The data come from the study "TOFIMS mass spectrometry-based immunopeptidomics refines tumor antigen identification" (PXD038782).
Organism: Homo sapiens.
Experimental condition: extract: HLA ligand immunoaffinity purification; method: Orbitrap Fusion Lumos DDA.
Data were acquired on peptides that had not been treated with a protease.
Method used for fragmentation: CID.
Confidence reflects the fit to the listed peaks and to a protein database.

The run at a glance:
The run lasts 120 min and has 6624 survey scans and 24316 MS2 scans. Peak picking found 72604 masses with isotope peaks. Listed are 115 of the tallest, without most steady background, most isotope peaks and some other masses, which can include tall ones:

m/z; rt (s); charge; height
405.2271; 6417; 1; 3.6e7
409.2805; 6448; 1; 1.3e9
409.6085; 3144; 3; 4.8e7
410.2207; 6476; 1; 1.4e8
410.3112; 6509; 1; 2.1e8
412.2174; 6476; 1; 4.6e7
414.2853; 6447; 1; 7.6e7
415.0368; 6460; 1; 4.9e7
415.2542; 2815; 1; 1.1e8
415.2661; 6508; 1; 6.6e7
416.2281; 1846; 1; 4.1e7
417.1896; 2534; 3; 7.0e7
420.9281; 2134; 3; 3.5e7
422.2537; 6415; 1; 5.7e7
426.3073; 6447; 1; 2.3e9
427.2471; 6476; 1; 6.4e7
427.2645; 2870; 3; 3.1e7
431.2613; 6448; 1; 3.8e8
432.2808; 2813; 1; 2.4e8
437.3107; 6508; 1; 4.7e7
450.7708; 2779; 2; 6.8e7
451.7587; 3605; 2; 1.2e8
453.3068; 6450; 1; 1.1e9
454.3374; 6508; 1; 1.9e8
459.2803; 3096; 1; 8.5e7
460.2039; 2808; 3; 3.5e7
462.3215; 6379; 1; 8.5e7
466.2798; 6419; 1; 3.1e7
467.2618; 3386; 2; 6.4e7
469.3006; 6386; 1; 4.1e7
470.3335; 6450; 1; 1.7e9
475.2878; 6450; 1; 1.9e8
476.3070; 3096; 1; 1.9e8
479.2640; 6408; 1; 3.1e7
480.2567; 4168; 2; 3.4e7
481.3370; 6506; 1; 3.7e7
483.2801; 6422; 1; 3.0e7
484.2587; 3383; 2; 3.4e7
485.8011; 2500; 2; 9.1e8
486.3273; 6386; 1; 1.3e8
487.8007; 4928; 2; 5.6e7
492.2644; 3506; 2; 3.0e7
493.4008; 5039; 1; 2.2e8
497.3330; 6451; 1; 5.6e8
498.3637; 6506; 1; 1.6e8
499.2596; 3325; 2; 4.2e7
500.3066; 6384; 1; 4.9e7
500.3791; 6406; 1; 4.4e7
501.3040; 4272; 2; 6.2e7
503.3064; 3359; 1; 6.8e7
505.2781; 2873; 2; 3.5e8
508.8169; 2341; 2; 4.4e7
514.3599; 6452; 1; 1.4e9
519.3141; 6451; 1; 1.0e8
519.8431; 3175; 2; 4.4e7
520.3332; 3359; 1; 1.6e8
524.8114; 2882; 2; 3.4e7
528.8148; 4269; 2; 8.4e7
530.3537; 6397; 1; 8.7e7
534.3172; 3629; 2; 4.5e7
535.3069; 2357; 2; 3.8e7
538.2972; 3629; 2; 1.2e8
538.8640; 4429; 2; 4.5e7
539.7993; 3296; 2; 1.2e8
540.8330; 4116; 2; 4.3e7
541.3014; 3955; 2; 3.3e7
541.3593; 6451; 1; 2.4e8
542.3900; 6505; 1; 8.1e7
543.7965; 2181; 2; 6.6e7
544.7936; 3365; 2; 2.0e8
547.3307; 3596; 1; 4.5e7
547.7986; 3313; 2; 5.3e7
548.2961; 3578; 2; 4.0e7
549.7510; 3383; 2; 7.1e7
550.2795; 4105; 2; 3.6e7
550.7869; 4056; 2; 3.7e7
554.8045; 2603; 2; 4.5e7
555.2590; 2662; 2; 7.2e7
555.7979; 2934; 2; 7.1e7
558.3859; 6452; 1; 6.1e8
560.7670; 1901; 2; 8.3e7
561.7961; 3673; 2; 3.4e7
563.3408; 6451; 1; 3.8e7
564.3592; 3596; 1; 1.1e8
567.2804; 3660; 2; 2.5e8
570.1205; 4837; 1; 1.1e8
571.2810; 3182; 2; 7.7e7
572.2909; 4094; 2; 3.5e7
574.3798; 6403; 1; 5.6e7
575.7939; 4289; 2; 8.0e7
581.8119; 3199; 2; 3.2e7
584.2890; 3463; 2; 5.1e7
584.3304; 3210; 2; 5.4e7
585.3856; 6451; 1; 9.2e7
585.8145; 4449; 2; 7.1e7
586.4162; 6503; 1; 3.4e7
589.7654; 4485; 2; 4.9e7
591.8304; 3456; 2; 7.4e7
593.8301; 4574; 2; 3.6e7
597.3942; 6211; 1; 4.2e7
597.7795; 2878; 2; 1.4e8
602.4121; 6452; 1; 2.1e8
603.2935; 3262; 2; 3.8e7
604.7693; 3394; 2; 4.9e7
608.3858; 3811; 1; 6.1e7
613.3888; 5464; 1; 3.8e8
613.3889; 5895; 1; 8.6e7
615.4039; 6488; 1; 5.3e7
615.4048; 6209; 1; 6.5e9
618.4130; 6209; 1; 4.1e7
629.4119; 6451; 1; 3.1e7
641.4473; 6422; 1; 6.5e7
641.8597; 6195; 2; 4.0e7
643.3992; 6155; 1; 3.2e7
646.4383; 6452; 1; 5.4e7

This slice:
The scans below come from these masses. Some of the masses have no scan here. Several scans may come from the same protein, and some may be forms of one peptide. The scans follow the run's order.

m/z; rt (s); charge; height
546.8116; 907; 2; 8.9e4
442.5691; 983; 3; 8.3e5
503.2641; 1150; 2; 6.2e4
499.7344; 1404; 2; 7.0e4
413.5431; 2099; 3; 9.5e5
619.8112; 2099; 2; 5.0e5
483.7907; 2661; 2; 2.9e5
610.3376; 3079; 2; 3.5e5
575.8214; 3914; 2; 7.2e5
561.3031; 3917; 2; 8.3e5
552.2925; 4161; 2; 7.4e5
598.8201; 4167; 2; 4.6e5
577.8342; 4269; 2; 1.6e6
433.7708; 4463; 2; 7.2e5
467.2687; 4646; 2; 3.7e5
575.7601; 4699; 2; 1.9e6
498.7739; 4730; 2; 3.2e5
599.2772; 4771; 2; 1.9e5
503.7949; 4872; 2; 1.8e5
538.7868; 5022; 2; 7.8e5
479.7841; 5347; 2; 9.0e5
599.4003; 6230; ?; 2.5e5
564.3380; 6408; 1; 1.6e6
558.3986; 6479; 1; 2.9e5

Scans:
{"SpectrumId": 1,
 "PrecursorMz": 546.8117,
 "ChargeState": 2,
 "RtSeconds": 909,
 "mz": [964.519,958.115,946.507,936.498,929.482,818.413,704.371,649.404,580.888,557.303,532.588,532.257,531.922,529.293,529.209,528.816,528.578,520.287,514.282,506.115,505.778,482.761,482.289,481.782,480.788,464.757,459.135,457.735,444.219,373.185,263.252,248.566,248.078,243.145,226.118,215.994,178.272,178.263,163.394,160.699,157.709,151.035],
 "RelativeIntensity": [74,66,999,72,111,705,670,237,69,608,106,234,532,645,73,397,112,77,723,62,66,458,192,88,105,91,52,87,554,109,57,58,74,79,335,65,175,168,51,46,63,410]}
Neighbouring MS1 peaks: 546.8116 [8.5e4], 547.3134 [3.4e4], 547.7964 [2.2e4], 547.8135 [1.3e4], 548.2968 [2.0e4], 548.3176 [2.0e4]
Ranked matches:
1) RSAEIFNKK 0.99
Fragment annotation:
- int NK, 243.145
- b4, 444.219
- b8-H2O^2+, 464.757
- b5, 557.303
- y5, 649.404
- b6, 704.371
- b7, 818.413
- b8-NH3, 929.482
- b8, 946.507

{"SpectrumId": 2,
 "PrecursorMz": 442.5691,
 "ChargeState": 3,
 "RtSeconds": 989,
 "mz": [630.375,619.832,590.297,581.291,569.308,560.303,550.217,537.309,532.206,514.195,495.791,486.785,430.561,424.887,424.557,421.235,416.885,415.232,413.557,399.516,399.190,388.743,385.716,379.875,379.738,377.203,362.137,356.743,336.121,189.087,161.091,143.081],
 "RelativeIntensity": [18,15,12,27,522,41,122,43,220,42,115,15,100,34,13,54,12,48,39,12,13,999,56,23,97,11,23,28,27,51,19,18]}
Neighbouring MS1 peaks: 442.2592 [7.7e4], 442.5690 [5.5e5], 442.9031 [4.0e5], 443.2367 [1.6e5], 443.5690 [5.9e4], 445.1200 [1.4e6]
Ranked matches: none found

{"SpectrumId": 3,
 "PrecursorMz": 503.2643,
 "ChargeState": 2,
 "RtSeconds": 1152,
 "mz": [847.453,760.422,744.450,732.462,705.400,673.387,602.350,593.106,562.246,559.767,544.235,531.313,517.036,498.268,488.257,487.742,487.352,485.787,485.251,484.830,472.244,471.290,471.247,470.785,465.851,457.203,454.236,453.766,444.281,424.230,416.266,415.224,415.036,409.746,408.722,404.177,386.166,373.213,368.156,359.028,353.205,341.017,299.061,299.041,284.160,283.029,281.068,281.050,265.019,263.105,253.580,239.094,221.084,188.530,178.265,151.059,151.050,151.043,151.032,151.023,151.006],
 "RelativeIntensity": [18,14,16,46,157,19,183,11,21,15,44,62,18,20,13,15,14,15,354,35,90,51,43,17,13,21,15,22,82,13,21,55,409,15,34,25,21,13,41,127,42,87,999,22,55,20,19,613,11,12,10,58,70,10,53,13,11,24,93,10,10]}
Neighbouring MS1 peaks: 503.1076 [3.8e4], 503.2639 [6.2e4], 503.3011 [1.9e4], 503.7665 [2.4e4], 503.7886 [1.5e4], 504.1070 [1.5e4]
Ranked matches:
1) GTSSAASSPLK 0.75
2) SSASAASLSKP 0.15
Fragment annotation, taking the likeliest candidate:
- b5-H2O, 386.166
- b5, 404.177
- y9-H2O^2+, 415.224
- y9^2+, 424.230
- y4, 444.281
- b6-H2O, 457.203
- y5, 531.313
- b7-H2O, 544.235
- b7, 562.246
- y6, 602.350
- y7, 673.387
- y8, 760.422
- y9, 847.453

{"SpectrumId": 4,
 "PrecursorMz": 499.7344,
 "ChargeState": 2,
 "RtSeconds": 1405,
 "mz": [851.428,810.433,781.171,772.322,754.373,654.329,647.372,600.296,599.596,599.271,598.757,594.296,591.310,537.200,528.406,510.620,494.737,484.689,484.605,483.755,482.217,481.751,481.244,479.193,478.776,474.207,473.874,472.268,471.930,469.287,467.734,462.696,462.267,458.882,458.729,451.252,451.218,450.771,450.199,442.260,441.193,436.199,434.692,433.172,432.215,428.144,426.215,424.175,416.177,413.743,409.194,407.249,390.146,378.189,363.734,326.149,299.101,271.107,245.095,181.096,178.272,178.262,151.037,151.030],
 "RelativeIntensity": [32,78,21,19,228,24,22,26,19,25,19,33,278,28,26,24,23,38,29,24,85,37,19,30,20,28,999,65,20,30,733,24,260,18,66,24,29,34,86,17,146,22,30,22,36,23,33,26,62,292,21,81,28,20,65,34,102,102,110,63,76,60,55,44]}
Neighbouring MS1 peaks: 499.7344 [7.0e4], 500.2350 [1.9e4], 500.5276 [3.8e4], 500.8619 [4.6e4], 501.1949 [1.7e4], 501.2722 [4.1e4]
Ranked matches:
1) M(+15.99)PYESTRV 0.99
Fragment annotation:
- b2-CH4SO, 181.096
- b2, 245.095
- b3-H2O, 390.146
- y7^2+, 426.215
- b7^2+, 441.193
- y4, 462.267
- precursor-CH4SO^2+, 467.734
- b4, 537.200
- y5, 591.310
- y6, 754.373
- y7, 851.428

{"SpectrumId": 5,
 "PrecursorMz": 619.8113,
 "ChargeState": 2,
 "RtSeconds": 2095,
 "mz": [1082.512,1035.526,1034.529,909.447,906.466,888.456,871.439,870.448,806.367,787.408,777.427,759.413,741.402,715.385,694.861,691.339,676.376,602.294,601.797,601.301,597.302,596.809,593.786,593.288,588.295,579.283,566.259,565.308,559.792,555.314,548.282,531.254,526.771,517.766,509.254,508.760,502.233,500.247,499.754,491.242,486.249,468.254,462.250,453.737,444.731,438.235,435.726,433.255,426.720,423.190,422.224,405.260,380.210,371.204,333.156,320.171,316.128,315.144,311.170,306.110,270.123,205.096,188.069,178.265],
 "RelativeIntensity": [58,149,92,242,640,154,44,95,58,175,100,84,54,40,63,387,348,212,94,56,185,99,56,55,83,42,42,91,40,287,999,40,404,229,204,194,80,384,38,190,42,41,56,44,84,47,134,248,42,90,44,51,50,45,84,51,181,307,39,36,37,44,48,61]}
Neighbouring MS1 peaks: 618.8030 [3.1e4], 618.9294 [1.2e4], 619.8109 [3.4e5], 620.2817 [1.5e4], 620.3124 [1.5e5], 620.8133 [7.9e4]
Ranked matches:
1) RYLDKTEQW 0.99
Fragment annotation:
- y1, 205.096
- y2-H2O, 315.144
- y2-NH3, 316.128
- b2, 320.171
- y2, 333.156
- b6-H2O^2+, 380.210
- a3, 405.260
- b3, 433.255
- b7-H2O^2+, 444.731
- b7^2+, 453.737
- b8-H2O^2+, 508.760
- b8-NH3^2+, 509.254
- b8^2+, 517.766
- b4-NH3, 531.254
- b4, 548.282
- b5, 676.376
- y5, 691.339
- b6-H2O, 759.413
- b6, 777.427
- y6, 806.367
- b7-H2O, 888.456
- b7, 906.466
- b8, 1034.529
- y8, 1082.512

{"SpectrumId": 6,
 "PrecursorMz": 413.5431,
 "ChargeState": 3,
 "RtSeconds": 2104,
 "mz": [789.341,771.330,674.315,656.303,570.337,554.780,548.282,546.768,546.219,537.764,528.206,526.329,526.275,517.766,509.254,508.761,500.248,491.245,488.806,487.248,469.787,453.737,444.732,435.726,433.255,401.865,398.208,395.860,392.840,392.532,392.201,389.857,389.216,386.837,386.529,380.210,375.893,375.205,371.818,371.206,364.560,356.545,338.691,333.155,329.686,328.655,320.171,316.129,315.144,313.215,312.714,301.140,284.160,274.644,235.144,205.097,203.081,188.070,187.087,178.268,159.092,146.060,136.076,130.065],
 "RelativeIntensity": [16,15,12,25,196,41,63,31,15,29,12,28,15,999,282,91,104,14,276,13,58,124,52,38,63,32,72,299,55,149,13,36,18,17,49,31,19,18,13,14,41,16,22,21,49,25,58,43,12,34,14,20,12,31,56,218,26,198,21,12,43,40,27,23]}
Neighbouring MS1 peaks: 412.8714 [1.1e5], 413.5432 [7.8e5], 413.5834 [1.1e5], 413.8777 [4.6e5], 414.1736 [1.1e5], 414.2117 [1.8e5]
The same neutral mass as scan 5, in a different charge state and at about the same time. Shared peaks include that scan's b2, b3, b4, b7^2+, b8^2+, y1 and y2.
Ranked matches:
1) RYLDKTEQW 0.99
Fragment annotation:
- Imm-Y, 136.076
- Imm-W, 159.092
- y1-H2O, 187.087
- y1, 205.097
- b4^2+, 274.644
- y2-H2O, 315.144
- y2-NH3, 316.129
- b2, 320.171
- b5-H2O^2+, 329.686
- y2, 333.155
- b5^2+, 338.691
- b6-H2O^2+, 380.210
- b6^2+, 389.216
- b3, 433.255
- b7-H2O^2+, 444.732
- b7^2+, 453.737
- int KTEQ, 487.248
- b8-H2O^2+, 508.761
- b8-NH3^2+, 509.254
- b8^2+, 517.766
- y4-NH3, 546.219
- b4, 548.282
- y5-NH3, 674.315
- y6-NH3, 789.341

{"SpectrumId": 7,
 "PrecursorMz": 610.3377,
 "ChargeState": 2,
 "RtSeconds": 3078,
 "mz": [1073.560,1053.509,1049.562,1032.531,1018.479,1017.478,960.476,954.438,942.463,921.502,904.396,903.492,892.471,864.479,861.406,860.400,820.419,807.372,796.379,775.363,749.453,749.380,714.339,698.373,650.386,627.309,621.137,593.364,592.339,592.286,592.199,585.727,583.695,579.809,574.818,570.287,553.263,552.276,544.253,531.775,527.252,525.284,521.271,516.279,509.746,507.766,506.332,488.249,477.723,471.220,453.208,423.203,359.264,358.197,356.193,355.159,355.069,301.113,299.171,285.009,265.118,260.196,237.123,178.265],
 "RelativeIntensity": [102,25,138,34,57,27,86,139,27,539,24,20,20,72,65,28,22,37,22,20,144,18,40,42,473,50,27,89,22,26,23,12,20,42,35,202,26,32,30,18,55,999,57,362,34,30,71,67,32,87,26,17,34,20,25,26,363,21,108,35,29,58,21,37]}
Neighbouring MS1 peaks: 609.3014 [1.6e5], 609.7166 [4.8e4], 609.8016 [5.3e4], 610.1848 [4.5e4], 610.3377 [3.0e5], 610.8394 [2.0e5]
Ranked matches:
1) AVQGDVGSFVLK 0.99
Fragment annotation:
- y2, 260.196
- b3, 299.171
- int QGD, 301.113
- b4, 356.193
- y3, 359.264
- b5-H2O, 453.208
- b5, 471.220
- y4, 506.332
- y10-H2O^2+, 516.279
- y10^2+, 525.284
- b6-H2O, 552.276
- b6-NH3, 553.263
- b6, 570.287
- y11^2+, 574.818
- y5, 593.364
- b7, 627.309
- y6, 650.386
- b8, 714.339
- y7, 749.453
- b9, 861.406
- y8, 864.479
- y9-H2O, 903.492
- y9, 921.502
- b10-H2O, 942.463
- b10, 960.476
- y10-NH3, 1032.531
- y10, 1049.562
- b11, 1073.560

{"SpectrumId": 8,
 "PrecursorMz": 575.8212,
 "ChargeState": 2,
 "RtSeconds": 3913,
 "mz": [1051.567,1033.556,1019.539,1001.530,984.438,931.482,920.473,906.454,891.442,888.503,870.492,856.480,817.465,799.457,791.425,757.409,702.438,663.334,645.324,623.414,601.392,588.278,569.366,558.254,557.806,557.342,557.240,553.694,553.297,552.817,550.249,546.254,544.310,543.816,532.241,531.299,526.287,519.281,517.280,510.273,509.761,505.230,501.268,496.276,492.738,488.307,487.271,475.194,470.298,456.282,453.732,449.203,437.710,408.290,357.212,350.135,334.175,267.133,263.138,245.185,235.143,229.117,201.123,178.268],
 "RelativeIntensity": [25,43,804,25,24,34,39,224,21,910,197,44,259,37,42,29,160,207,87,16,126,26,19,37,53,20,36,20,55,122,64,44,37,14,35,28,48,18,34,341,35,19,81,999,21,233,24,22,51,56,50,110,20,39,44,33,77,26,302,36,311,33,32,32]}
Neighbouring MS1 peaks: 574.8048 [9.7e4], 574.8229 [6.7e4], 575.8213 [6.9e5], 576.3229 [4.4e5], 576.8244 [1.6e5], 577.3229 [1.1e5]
Ranked matches:
1) VYADTIKDLL 0.99
Fragment annotation:
- int DL-CO, 201.123
- int DL, 229.117
- a2, 235.143
- y2, 245.185
- b2, 263.138
- b3, 334.175
- int YAD, 350.135
- int IKD, 357.212
- b4, 449.203
- b8^2+, 453.732
- y4-H2O, 470.298
- y4, 488.307
- b9-H2O^2+, 501.268
- b9^2+, 510.273
- y9-H2O^2+, 517.280
- y9^2+, 526.287
- b5-H2O, 532.241
- b5, 550.249
- y5, 601.392
- b6-H2O, 645.324
- b6, 663.334
- y6, 702.438
- b7, 791.425
- y7-H2O, 799.457
- y7, 817.465
- y8-H2O, 870.492
- y8, 888.503
- b8, 906.454
- b9-H2O, 1001.530
- b9, 1019.539
- y9-H2O, 1033.556
- y9, 1051.567

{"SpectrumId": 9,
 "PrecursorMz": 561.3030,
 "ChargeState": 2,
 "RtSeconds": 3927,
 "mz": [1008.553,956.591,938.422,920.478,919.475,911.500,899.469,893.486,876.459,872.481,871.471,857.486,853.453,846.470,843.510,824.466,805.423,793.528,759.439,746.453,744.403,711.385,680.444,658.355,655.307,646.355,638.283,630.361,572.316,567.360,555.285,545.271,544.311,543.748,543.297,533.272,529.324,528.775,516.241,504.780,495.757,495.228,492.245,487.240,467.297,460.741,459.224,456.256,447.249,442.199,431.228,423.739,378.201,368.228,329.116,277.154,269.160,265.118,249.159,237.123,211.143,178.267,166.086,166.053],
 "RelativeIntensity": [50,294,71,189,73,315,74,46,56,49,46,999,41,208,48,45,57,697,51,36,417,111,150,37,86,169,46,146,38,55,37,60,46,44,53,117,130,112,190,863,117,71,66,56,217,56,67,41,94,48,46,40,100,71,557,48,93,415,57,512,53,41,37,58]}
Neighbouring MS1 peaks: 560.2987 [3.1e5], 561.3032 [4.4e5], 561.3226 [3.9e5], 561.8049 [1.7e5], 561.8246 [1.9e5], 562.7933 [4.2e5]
Ranked matches:
1) TYLNYVVHL 0.99
Fragment annotation:
- a2, 237.123
- b2, 265.118
- y2, 269.160
- y3, 368.228
- b3, 378.201
- y4, 467.297
- b8-NH3^2+, 487.240
- b4, 492.245
- b8^2+, 495.757
- y5, 630.361
- b5-NH3, 638.283
- b5, 655.307
- y6, 744.403
- y7, 857.486
Likely co-fragmented peptide: LPSLRILYM(+15.99) (2+, m/z 561.32): y1 166.053, b2 211.143, y2 329.116, y3 442.199, y4 555.285, b5 567.360, b6 680.444, y5 711.385, b7 793.528, y6 824.466, y7 911.500, b8 956.591, y8 1008.553

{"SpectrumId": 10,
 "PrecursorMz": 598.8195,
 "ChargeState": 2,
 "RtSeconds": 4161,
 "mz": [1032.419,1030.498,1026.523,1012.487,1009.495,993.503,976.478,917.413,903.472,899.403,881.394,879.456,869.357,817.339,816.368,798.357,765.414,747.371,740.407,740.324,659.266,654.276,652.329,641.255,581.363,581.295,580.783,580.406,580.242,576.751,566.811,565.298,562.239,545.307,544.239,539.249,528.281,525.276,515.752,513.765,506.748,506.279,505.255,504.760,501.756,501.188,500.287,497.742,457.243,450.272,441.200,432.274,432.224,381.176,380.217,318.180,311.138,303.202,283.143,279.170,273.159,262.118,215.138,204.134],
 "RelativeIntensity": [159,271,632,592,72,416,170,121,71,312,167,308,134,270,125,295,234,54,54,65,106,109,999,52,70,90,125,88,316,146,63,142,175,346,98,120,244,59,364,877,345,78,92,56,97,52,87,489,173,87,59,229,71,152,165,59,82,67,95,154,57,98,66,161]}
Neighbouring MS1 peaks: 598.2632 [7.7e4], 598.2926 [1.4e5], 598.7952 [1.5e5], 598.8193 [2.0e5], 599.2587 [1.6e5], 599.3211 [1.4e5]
Ranked matches:
1) AVFNLSDFVGK 0.99
Fragment annotation:
- y2, 204.134
- int FN, 262.118
- y3, 303.202
- b3, 318.180
- b4, 432.224
- y4, 450.272
- y9-H2O^2+, 504.760
- y9-NH3^2+, 505.255
- y9^2+, 513.765
- b5-NH3, 528.281
- b5, 545.307
- y5, 565.298
- y6, 652.329
- b7, 747.371
- y7, 765.414
- y8, 879.456
- b9-NH3, 976.478
- b9, 993.503
- y9-NH3, 1009.495
- y9, 1026.523
Likely co-fragmented peptide: EYYRGFTLF (2+, m/z 598.29): y2 279.170, y3 380.217, y6 740.407, b6 816.368, y7 903.472, b7 917.413, b8 1030.498

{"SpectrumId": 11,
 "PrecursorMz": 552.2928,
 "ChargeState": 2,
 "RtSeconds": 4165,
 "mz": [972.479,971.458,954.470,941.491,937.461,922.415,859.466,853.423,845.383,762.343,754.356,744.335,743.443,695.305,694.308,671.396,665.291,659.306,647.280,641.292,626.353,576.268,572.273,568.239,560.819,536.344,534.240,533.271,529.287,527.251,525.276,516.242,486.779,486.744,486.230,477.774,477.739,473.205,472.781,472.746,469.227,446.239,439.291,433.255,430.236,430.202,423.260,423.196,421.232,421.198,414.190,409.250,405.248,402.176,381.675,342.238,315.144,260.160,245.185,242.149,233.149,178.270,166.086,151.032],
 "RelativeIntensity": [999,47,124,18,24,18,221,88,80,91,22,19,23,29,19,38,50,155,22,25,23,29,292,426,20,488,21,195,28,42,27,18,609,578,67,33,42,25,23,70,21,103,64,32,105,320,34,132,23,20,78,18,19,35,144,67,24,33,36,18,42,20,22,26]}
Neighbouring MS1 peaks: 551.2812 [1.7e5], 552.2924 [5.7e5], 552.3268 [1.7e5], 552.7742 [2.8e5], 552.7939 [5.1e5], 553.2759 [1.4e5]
Ranked matches:
1) YPYGSPPPLI 0.98
Fragment annotation:
- y2, 245.185
- y3, 342.238
- int PPPL, 405.248
- y4, 439.291
- y5, 536.344
- b5, 568.239
- b6-H2O, 647.280
- b6, 665.291
- b7-H2O, 744.335
- b7, 762.343
- b9-H2O, 954.470
- b9, 972.479
Likely co-fragmented peptide: VM(+15.99)PEVSWQL (2+, m/z 552.77): y2 260.160, y3 446.239, b4 473.205, y4 533.271, b5 572.273, b6 659.306, b7 845.383

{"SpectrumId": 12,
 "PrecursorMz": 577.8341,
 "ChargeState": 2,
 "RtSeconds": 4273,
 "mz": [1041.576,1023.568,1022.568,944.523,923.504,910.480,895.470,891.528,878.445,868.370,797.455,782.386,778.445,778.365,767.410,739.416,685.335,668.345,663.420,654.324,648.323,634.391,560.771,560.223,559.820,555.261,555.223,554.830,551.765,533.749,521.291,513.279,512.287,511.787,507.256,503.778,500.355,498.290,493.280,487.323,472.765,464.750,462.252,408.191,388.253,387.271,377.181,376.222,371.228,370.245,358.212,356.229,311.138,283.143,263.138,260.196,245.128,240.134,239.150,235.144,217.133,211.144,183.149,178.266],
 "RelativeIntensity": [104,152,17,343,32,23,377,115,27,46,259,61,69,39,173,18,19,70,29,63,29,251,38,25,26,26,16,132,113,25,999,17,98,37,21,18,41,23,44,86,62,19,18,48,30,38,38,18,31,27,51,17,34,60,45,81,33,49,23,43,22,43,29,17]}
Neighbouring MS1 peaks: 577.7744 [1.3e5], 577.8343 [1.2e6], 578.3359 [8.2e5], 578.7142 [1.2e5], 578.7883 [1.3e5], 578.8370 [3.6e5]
Ranked matches:
1) LPFYFVQKI 0.99
Fragment annotation:
- a2, 183.149
- b2, 211.144
- int PF-CO, 217.133
- int PF, 245.128
- y2, 260.196
- int FY-CO, 283.143
- int FY, 311.138
- int VQK, 356.229
- b3, 358.212
- y3-H2O, 370.245
- y3-NH3, 371.228
- y3, 388.253
- int PFY, 408.191
- y7^2+, 472.765
- y4, 487.323
- b8^2+, 512.287
- y8^2+, 521.291
- int PFYF, 555.261
- y5, 634.391
- int PFYFV, 654.324
- b5, 668.345
- a6, 739.416
- b6, 767.410
- int PFYFVQ, 782.386
- y6, 797.455
- b7-NH3, 878.445
- b7, 895.470
- y7, 944.523
- b8, 1023.568
- y8, 1041.576

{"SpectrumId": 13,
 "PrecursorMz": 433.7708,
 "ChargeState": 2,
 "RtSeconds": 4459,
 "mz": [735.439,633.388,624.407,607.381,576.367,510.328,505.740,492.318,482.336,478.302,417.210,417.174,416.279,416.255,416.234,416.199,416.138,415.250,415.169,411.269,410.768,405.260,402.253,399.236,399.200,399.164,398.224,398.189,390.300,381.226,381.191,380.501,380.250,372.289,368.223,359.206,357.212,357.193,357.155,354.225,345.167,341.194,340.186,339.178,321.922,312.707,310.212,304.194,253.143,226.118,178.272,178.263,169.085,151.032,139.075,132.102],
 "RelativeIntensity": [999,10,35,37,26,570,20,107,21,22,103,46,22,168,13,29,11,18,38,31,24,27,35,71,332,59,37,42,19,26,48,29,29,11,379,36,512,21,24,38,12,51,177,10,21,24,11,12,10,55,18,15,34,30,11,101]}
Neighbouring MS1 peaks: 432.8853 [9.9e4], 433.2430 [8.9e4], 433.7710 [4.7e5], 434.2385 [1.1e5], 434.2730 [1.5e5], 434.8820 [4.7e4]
Ranked matches:
1) LPVSLPQI 0.90
Fragment annotation:
- y1, 132.102
- int PQ, 226.118
- b3, 310.212
- y3-NH3, 340.186
- y3, 357.212
- a5, 482.336
- b5-H2O, 492.318
- b5, 510.328
- b6, 607.381
- b7, 735.439

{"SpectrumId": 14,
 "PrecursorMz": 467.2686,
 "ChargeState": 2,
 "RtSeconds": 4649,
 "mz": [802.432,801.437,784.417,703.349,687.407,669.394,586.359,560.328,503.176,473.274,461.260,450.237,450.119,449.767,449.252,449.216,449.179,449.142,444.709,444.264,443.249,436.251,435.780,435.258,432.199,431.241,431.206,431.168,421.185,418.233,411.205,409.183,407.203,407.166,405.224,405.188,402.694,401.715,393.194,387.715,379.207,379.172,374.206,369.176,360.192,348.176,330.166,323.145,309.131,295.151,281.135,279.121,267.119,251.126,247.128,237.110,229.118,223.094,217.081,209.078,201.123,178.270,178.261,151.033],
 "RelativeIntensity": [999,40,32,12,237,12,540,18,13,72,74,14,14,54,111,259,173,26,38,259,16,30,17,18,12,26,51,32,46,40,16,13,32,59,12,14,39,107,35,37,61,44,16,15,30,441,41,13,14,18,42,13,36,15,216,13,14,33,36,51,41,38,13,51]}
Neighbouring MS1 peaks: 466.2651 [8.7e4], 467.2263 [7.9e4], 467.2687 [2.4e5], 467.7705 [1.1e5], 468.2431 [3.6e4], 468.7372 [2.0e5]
Ranked matches:
1) LPYVLTDI 0.98
Fragment annotation:
- int TD, 217.081
- y2-H2O, 229.118
- y2, 247.128
- y3-H2O, 330.166
- y3, 348.176
- int PYV, 360.192
- b3, 374.206
- y4-H2O, 443.249
- y4, 461.260
- b4, 473.274
- y5, 560.328
- b5, 586.359
- b6-H2O, 669.394
- b6, 687.407
- b7-H2O, 784.417
- b7, 802.432

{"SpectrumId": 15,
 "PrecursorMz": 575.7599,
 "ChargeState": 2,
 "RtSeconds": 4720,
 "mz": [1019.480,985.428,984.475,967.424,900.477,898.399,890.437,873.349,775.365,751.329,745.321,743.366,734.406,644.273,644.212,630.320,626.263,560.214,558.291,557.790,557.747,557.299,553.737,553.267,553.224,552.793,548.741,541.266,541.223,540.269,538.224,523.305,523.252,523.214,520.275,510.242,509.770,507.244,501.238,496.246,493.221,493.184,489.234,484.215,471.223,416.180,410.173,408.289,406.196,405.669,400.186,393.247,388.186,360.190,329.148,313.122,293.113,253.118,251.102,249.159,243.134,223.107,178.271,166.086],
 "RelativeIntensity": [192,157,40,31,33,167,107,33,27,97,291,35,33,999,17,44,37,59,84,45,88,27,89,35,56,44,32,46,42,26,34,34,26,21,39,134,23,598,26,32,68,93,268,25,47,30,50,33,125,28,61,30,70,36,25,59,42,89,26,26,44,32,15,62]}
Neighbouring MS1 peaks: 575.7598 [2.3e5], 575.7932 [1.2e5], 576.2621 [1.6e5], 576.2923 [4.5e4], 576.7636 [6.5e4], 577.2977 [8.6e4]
Ranked matches:
1) EYITPM(+15.99)FSF 0.99
Fragment annotation:
- y1, 166.086
- y2, 253.118
- b2, 293.113
- b3-H2O, 388.186
- y3, 400.186
- b3, 406.196
- b4-H2O, 489.234
- b4, 507.244
- y5-H2O, 626.263
- y5, 644.273
- y6, 745.321
- b6, 751.329
- b7, 898.399
- b8-H2O, 967.424
- b8, 985.428

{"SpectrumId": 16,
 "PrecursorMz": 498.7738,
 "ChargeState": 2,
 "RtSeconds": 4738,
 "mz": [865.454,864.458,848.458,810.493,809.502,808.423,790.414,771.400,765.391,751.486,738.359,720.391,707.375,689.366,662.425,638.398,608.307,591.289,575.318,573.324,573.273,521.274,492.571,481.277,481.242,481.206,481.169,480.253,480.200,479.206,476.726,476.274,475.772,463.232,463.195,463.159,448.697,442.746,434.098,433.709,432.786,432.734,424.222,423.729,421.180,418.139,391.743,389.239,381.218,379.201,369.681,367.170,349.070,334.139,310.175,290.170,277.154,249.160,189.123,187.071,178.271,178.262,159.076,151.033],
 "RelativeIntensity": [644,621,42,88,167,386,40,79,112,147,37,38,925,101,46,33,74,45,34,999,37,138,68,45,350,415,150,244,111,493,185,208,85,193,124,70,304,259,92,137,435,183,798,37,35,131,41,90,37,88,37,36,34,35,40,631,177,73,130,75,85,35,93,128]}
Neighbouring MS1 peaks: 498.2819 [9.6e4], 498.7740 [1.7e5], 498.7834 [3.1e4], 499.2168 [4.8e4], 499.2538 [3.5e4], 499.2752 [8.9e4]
Ranked matches:
1) IYFPSVTGI 0.99
Fragment annotation:
- int TG, 159.076
- y2, 189.123
- a2, 249.160
- b2, 277.154
- y3, 290.170
- y4, 389.239
- b3, 424.222
- y5, 476.274
- b4, 521.274
- y6, 573.324
- b5, 608.307
- b6-H2O, 689.366
- b6, 707.375
- y7, 720.391
- b7-H2O, 790.414
- b7, 808.423

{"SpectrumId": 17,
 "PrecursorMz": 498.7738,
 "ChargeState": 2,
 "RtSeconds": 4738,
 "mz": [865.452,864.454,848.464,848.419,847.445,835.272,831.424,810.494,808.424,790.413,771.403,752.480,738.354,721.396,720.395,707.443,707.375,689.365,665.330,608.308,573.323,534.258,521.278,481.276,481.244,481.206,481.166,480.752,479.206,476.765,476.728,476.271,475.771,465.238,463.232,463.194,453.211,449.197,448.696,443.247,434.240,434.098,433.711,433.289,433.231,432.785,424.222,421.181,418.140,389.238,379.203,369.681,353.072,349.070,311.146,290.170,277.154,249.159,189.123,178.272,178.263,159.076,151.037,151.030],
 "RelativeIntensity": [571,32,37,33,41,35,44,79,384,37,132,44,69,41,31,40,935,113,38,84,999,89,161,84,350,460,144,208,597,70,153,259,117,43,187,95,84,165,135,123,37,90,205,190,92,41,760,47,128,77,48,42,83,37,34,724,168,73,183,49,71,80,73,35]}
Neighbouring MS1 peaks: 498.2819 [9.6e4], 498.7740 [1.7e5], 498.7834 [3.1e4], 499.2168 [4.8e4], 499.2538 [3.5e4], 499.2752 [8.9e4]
The same precursor as scan 16 and at about the same time. The peaks in common include scan 16's b6, b7, y2, y3, y4, y5, y6 and y7.
Ranked matches:
1) IYFPSVTGI 0.99
Fragment annotation:
- int TG, 159.076
- y2, 189.123
- a2, 249.159
- b2, 277.154
- y3, 290.170
- y4, 389.238
- b3, 424.222
- y5, 476.271
- b4, 521.278
- y6, 573.323
- b5, 608.308
- b6-H2O, 689.365
- b6, 707.375
- y7, 720.395
- b7-H2O, 790.413
- b7, 808.424
- b8-H2O, 847.445
- b8, 865.452

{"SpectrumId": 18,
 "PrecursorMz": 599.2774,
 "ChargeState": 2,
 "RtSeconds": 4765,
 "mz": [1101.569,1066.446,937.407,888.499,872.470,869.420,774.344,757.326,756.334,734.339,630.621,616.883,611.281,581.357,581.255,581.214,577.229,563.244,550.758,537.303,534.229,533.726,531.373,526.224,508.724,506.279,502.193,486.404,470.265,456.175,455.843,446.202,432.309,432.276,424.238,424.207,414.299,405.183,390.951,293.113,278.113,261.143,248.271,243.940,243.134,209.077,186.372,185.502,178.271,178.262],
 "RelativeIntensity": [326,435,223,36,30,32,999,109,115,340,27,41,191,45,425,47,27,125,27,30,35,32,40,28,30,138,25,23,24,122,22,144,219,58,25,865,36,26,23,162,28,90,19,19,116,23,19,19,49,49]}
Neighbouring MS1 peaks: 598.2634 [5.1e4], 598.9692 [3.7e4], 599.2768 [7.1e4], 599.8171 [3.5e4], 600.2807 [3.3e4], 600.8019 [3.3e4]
Ranked matches:
1) NYSVFYYEI 0.99
Fragment annotation:
- y2-H2O, 243.134
- y2, 261.143
- b2, 278.113
- int YE, 293.113
- y3, 424.207
- b4-H2O, 446.202
- int YYE, 456.175
- b5, 611.281
- y5, 734.339
- b6-H2O, 756.334
- b6, 774.344
- b7, 937.407
- b8, 1066.446

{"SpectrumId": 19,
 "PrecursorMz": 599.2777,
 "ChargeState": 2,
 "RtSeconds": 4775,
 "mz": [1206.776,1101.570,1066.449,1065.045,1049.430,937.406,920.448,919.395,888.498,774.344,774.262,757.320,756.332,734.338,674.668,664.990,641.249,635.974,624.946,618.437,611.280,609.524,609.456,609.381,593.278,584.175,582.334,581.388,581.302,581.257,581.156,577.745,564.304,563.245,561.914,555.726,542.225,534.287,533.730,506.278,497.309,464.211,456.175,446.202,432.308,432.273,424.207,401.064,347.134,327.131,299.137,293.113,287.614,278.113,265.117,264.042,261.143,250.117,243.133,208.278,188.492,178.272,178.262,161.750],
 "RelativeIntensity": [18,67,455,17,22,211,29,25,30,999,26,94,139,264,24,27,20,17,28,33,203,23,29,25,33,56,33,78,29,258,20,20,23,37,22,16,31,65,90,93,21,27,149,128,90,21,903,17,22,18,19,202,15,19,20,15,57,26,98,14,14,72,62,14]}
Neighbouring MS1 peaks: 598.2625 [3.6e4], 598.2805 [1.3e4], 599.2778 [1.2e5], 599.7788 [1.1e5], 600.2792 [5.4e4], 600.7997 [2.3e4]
The same precursor as scan 18 and at about the same time. The peaks in common include scan 18's b2, b5, b6, b7, b8, y2, y3 and y5.
Ranked matches:
1) NYSVFYYEI 0.99
Fragment annotation:
- y2-H2O, 243.133
- a2, 250.117
- y2, 261.143
- int YE-CO, 265.117
- b2, 278.113
- int YE, 293.113
- int YY-CO, 299.137
- int YY, 327.131
- b3-H2O, 347.134
- y3, 424.207
- b4-H2O, 446.202
- int YYE, 456.175
- b4, 464.211
- b5, 611.280
- y5, 734.338
- b6-H2O, 756.332
- b6-NH3, 757.320
- b6, 774.344
- b7-H2O, 919.395
- b7, 937.406
- b8-NH3, 1049.430
- b8, 1066.449

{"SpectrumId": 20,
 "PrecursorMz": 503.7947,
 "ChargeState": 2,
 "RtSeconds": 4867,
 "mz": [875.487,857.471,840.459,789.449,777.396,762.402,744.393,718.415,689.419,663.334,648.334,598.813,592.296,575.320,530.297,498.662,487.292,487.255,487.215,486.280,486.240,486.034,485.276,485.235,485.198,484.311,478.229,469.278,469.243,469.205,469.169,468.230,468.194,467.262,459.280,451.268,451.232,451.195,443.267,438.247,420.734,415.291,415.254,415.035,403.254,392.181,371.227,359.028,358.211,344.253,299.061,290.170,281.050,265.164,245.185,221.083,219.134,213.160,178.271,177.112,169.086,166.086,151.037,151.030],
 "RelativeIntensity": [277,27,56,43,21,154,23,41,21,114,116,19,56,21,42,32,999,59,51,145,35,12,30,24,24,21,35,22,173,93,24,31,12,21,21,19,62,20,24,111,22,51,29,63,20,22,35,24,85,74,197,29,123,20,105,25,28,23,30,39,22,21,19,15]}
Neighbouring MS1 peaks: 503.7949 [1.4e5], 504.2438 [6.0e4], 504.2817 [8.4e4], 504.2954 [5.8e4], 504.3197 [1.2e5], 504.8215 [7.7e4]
Ranked matches:
1) VYELSAVLI 0.99
Fragment annotation:
- y2, 245.185
- y3, 344.253
- int LSAV, 371.227
- b3, 392.181
- y4, 415.291
- y5-H2O, 484.311
- b4-H2O, 487.255
- b5, 592.296
- b6, 663.334
- b7-H2O, 744.393
- b7, 762.402
- b8-H2O, 857.471
- b8, 875.487

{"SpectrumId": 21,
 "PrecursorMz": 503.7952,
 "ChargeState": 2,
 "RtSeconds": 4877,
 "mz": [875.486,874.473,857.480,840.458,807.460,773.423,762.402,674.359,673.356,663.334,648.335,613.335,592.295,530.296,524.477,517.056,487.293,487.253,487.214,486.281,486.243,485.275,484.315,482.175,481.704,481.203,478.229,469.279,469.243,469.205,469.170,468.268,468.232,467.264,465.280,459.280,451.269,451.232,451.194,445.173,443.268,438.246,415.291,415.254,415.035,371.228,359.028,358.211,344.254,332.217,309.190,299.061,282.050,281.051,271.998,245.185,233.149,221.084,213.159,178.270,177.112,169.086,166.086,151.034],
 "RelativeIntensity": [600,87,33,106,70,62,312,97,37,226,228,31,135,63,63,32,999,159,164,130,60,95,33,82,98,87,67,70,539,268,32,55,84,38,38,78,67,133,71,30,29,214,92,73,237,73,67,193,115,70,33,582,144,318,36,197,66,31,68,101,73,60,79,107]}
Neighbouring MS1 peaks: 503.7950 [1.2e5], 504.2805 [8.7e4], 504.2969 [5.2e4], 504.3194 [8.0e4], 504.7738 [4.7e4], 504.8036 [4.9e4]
The same precursor as scan 20 and at about the same time. Recurring here: scan 20's b5, b6, b7, b8, y2, y3 and y4.
Ranked matches:
1) VYELSAVLI 0.99
Fragment annotation:
- y2, 245.185
- y3, 344.254
- int LSAV, 371.228
- y4, 415.291
- y5-H2O, 484.315
- b4-H2O, 487.253
- b5, 592.295
- b6, 663.334
- b7, 762.402
- b8-H2O, 857.480
- b8, 875.486
Likely co-fragmented peptide: PFIPASNLF (2+, m/z 503.27): y1 166.086, b3 358.211, b6 613.335, y6 648.335, b8 840.458

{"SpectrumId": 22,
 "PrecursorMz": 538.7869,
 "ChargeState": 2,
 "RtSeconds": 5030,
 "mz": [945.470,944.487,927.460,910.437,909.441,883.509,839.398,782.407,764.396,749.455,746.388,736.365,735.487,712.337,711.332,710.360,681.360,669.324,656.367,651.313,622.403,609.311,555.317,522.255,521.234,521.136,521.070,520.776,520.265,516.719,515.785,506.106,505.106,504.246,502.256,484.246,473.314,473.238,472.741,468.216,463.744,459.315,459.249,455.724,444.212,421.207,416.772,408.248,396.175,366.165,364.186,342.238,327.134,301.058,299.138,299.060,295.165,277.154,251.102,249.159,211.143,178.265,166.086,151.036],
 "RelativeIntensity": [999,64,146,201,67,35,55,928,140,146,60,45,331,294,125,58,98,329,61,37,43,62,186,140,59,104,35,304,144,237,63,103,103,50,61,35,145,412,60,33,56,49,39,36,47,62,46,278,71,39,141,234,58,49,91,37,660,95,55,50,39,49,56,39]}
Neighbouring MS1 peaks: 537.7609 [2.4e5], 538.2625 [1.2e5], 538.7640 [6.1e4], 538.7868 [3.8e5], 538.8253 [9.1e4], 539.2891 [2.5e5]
Ranked matches:
1) IYGSTFLYL 0.99
Fragment annotation:
- a2, 249.159
- b2, 277.154
- y2, 295.165
- y3, 408.248
- b4, 421.207
- b5-H2O, 504.246
- b5, 522.255
- y4, 555.317
- b6-H2O, 651.313
- y5, 656.367
- b6, 669.324
- b7-H2O, 764.396
- b7, 782.407
- b8-H2O, 927.460
- b8, 945.470

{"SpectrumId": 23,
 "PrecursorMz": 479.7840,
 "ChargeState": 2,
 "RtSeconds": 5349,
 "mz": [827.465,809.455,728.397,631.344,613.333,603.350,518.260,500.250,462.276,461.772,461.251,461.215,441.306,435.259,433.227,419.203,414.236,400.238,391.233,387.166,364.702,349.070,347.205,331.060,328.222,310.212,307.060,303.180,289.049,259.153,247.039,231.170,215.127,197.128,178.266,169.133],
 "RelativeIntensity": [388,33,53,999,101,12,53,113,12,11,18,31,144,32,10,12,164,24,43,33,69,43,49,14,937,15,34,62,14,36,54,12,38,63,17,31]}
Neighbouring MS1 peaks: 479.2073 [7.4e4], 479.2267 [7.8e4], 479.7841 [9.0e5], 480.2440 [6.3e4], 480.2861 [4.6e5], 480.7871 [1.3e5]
Ranked matches:
1) EQFLLPVI 0.98
Fragment annotation:
- int PV-CO, 169.133
- int PV, 197.128
- y2, 231.170
- y3-H2O, 310.212
- y3, 328.222
- b3-H2O, 387.166
- y4, 441.306
- b4-H2O, 500.250
- b4, 518.260
- a5, 603.350
- b5-H2O, 613.333
- b5, 631.344
- b6, 728.397
- b7-H2O, 809.455
- b7, 827.465

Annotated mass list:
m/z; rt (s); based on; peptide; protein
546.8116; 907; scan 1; RSAEIFNKK; NR1H4
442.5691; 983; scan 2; unassigned; -
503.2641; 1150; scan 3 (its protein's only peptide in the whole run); GTSSAASSPLK (uncertain); AKIRIN2, if the peptide is right (rests on one peptide)
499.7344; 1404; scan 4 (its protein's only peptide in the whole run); M(+15.99)PYESTRV; PTPRS (or a close relative) (rests on one peptide)
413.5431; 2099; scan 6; RYLDKTEQW; C4A (or a close relative)
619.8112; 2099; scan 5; RYLDKTEQW; C4A (or a close relative)
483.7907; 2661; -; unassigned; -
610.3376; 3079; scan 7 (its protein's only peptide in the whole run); AVQGDVGSFVLK; ILVBL (rests on one peptide)
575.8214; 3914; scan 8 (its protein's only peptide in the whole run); VYADTIKDLL; ACOT11 (rests on one peptide)
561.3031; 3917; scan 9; TYLNYVVHL; ZNF292
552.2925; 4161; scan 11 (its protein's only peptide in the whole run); YPYGSPPPLI; ARID5B (rests on one peptide)
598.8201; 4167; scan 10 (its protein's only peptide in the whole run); AVFNLSDFVGK; SLC29A4 (rests on one peptide)
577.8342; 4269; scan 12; LPFYFVQKI; PARP12
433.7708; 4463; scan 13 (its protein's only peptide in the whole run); LPVSLPQI; DDX20 (rests on one peptide)
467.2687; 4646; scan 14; LPYVLTDI; SLC12A7
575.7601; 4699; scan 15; EYITPM(+15.99)FSF; NR1H4
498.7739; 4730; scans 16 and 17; IYFPSVTGI; SLC12A7 (or a close relative)
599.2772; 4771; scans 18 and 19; NYSVFYYEI; YWHAG
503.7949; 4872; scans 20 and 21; VYELSAVLI; USP48
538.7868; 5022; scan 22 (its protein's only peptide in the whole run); IYGSTFLYL; MACO1 (rests on one peptide)
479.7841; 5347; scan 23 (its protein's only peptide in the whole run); EQFLLPVI; MRFAP1L1 (or a close relative) (rests on one peptide)
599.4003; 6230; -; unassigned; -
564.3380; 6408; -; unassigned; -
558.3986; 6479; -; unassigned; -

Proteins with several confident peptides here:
- Scans 1 and 15: 2 peptides of Bile acid receptor (NR1H4, Q96RI1). These scans cover residues 345-353 and 374-382 of its 486 residues.
- Scans 14, 16 and 17: 2 peptides of Solute carrier family 12 member 7 (SLC12A7, Q9Y666). These scans cover residues 409-416 and 426-434 of its 1083 residues. 1 of the peptides could also come from a close relative.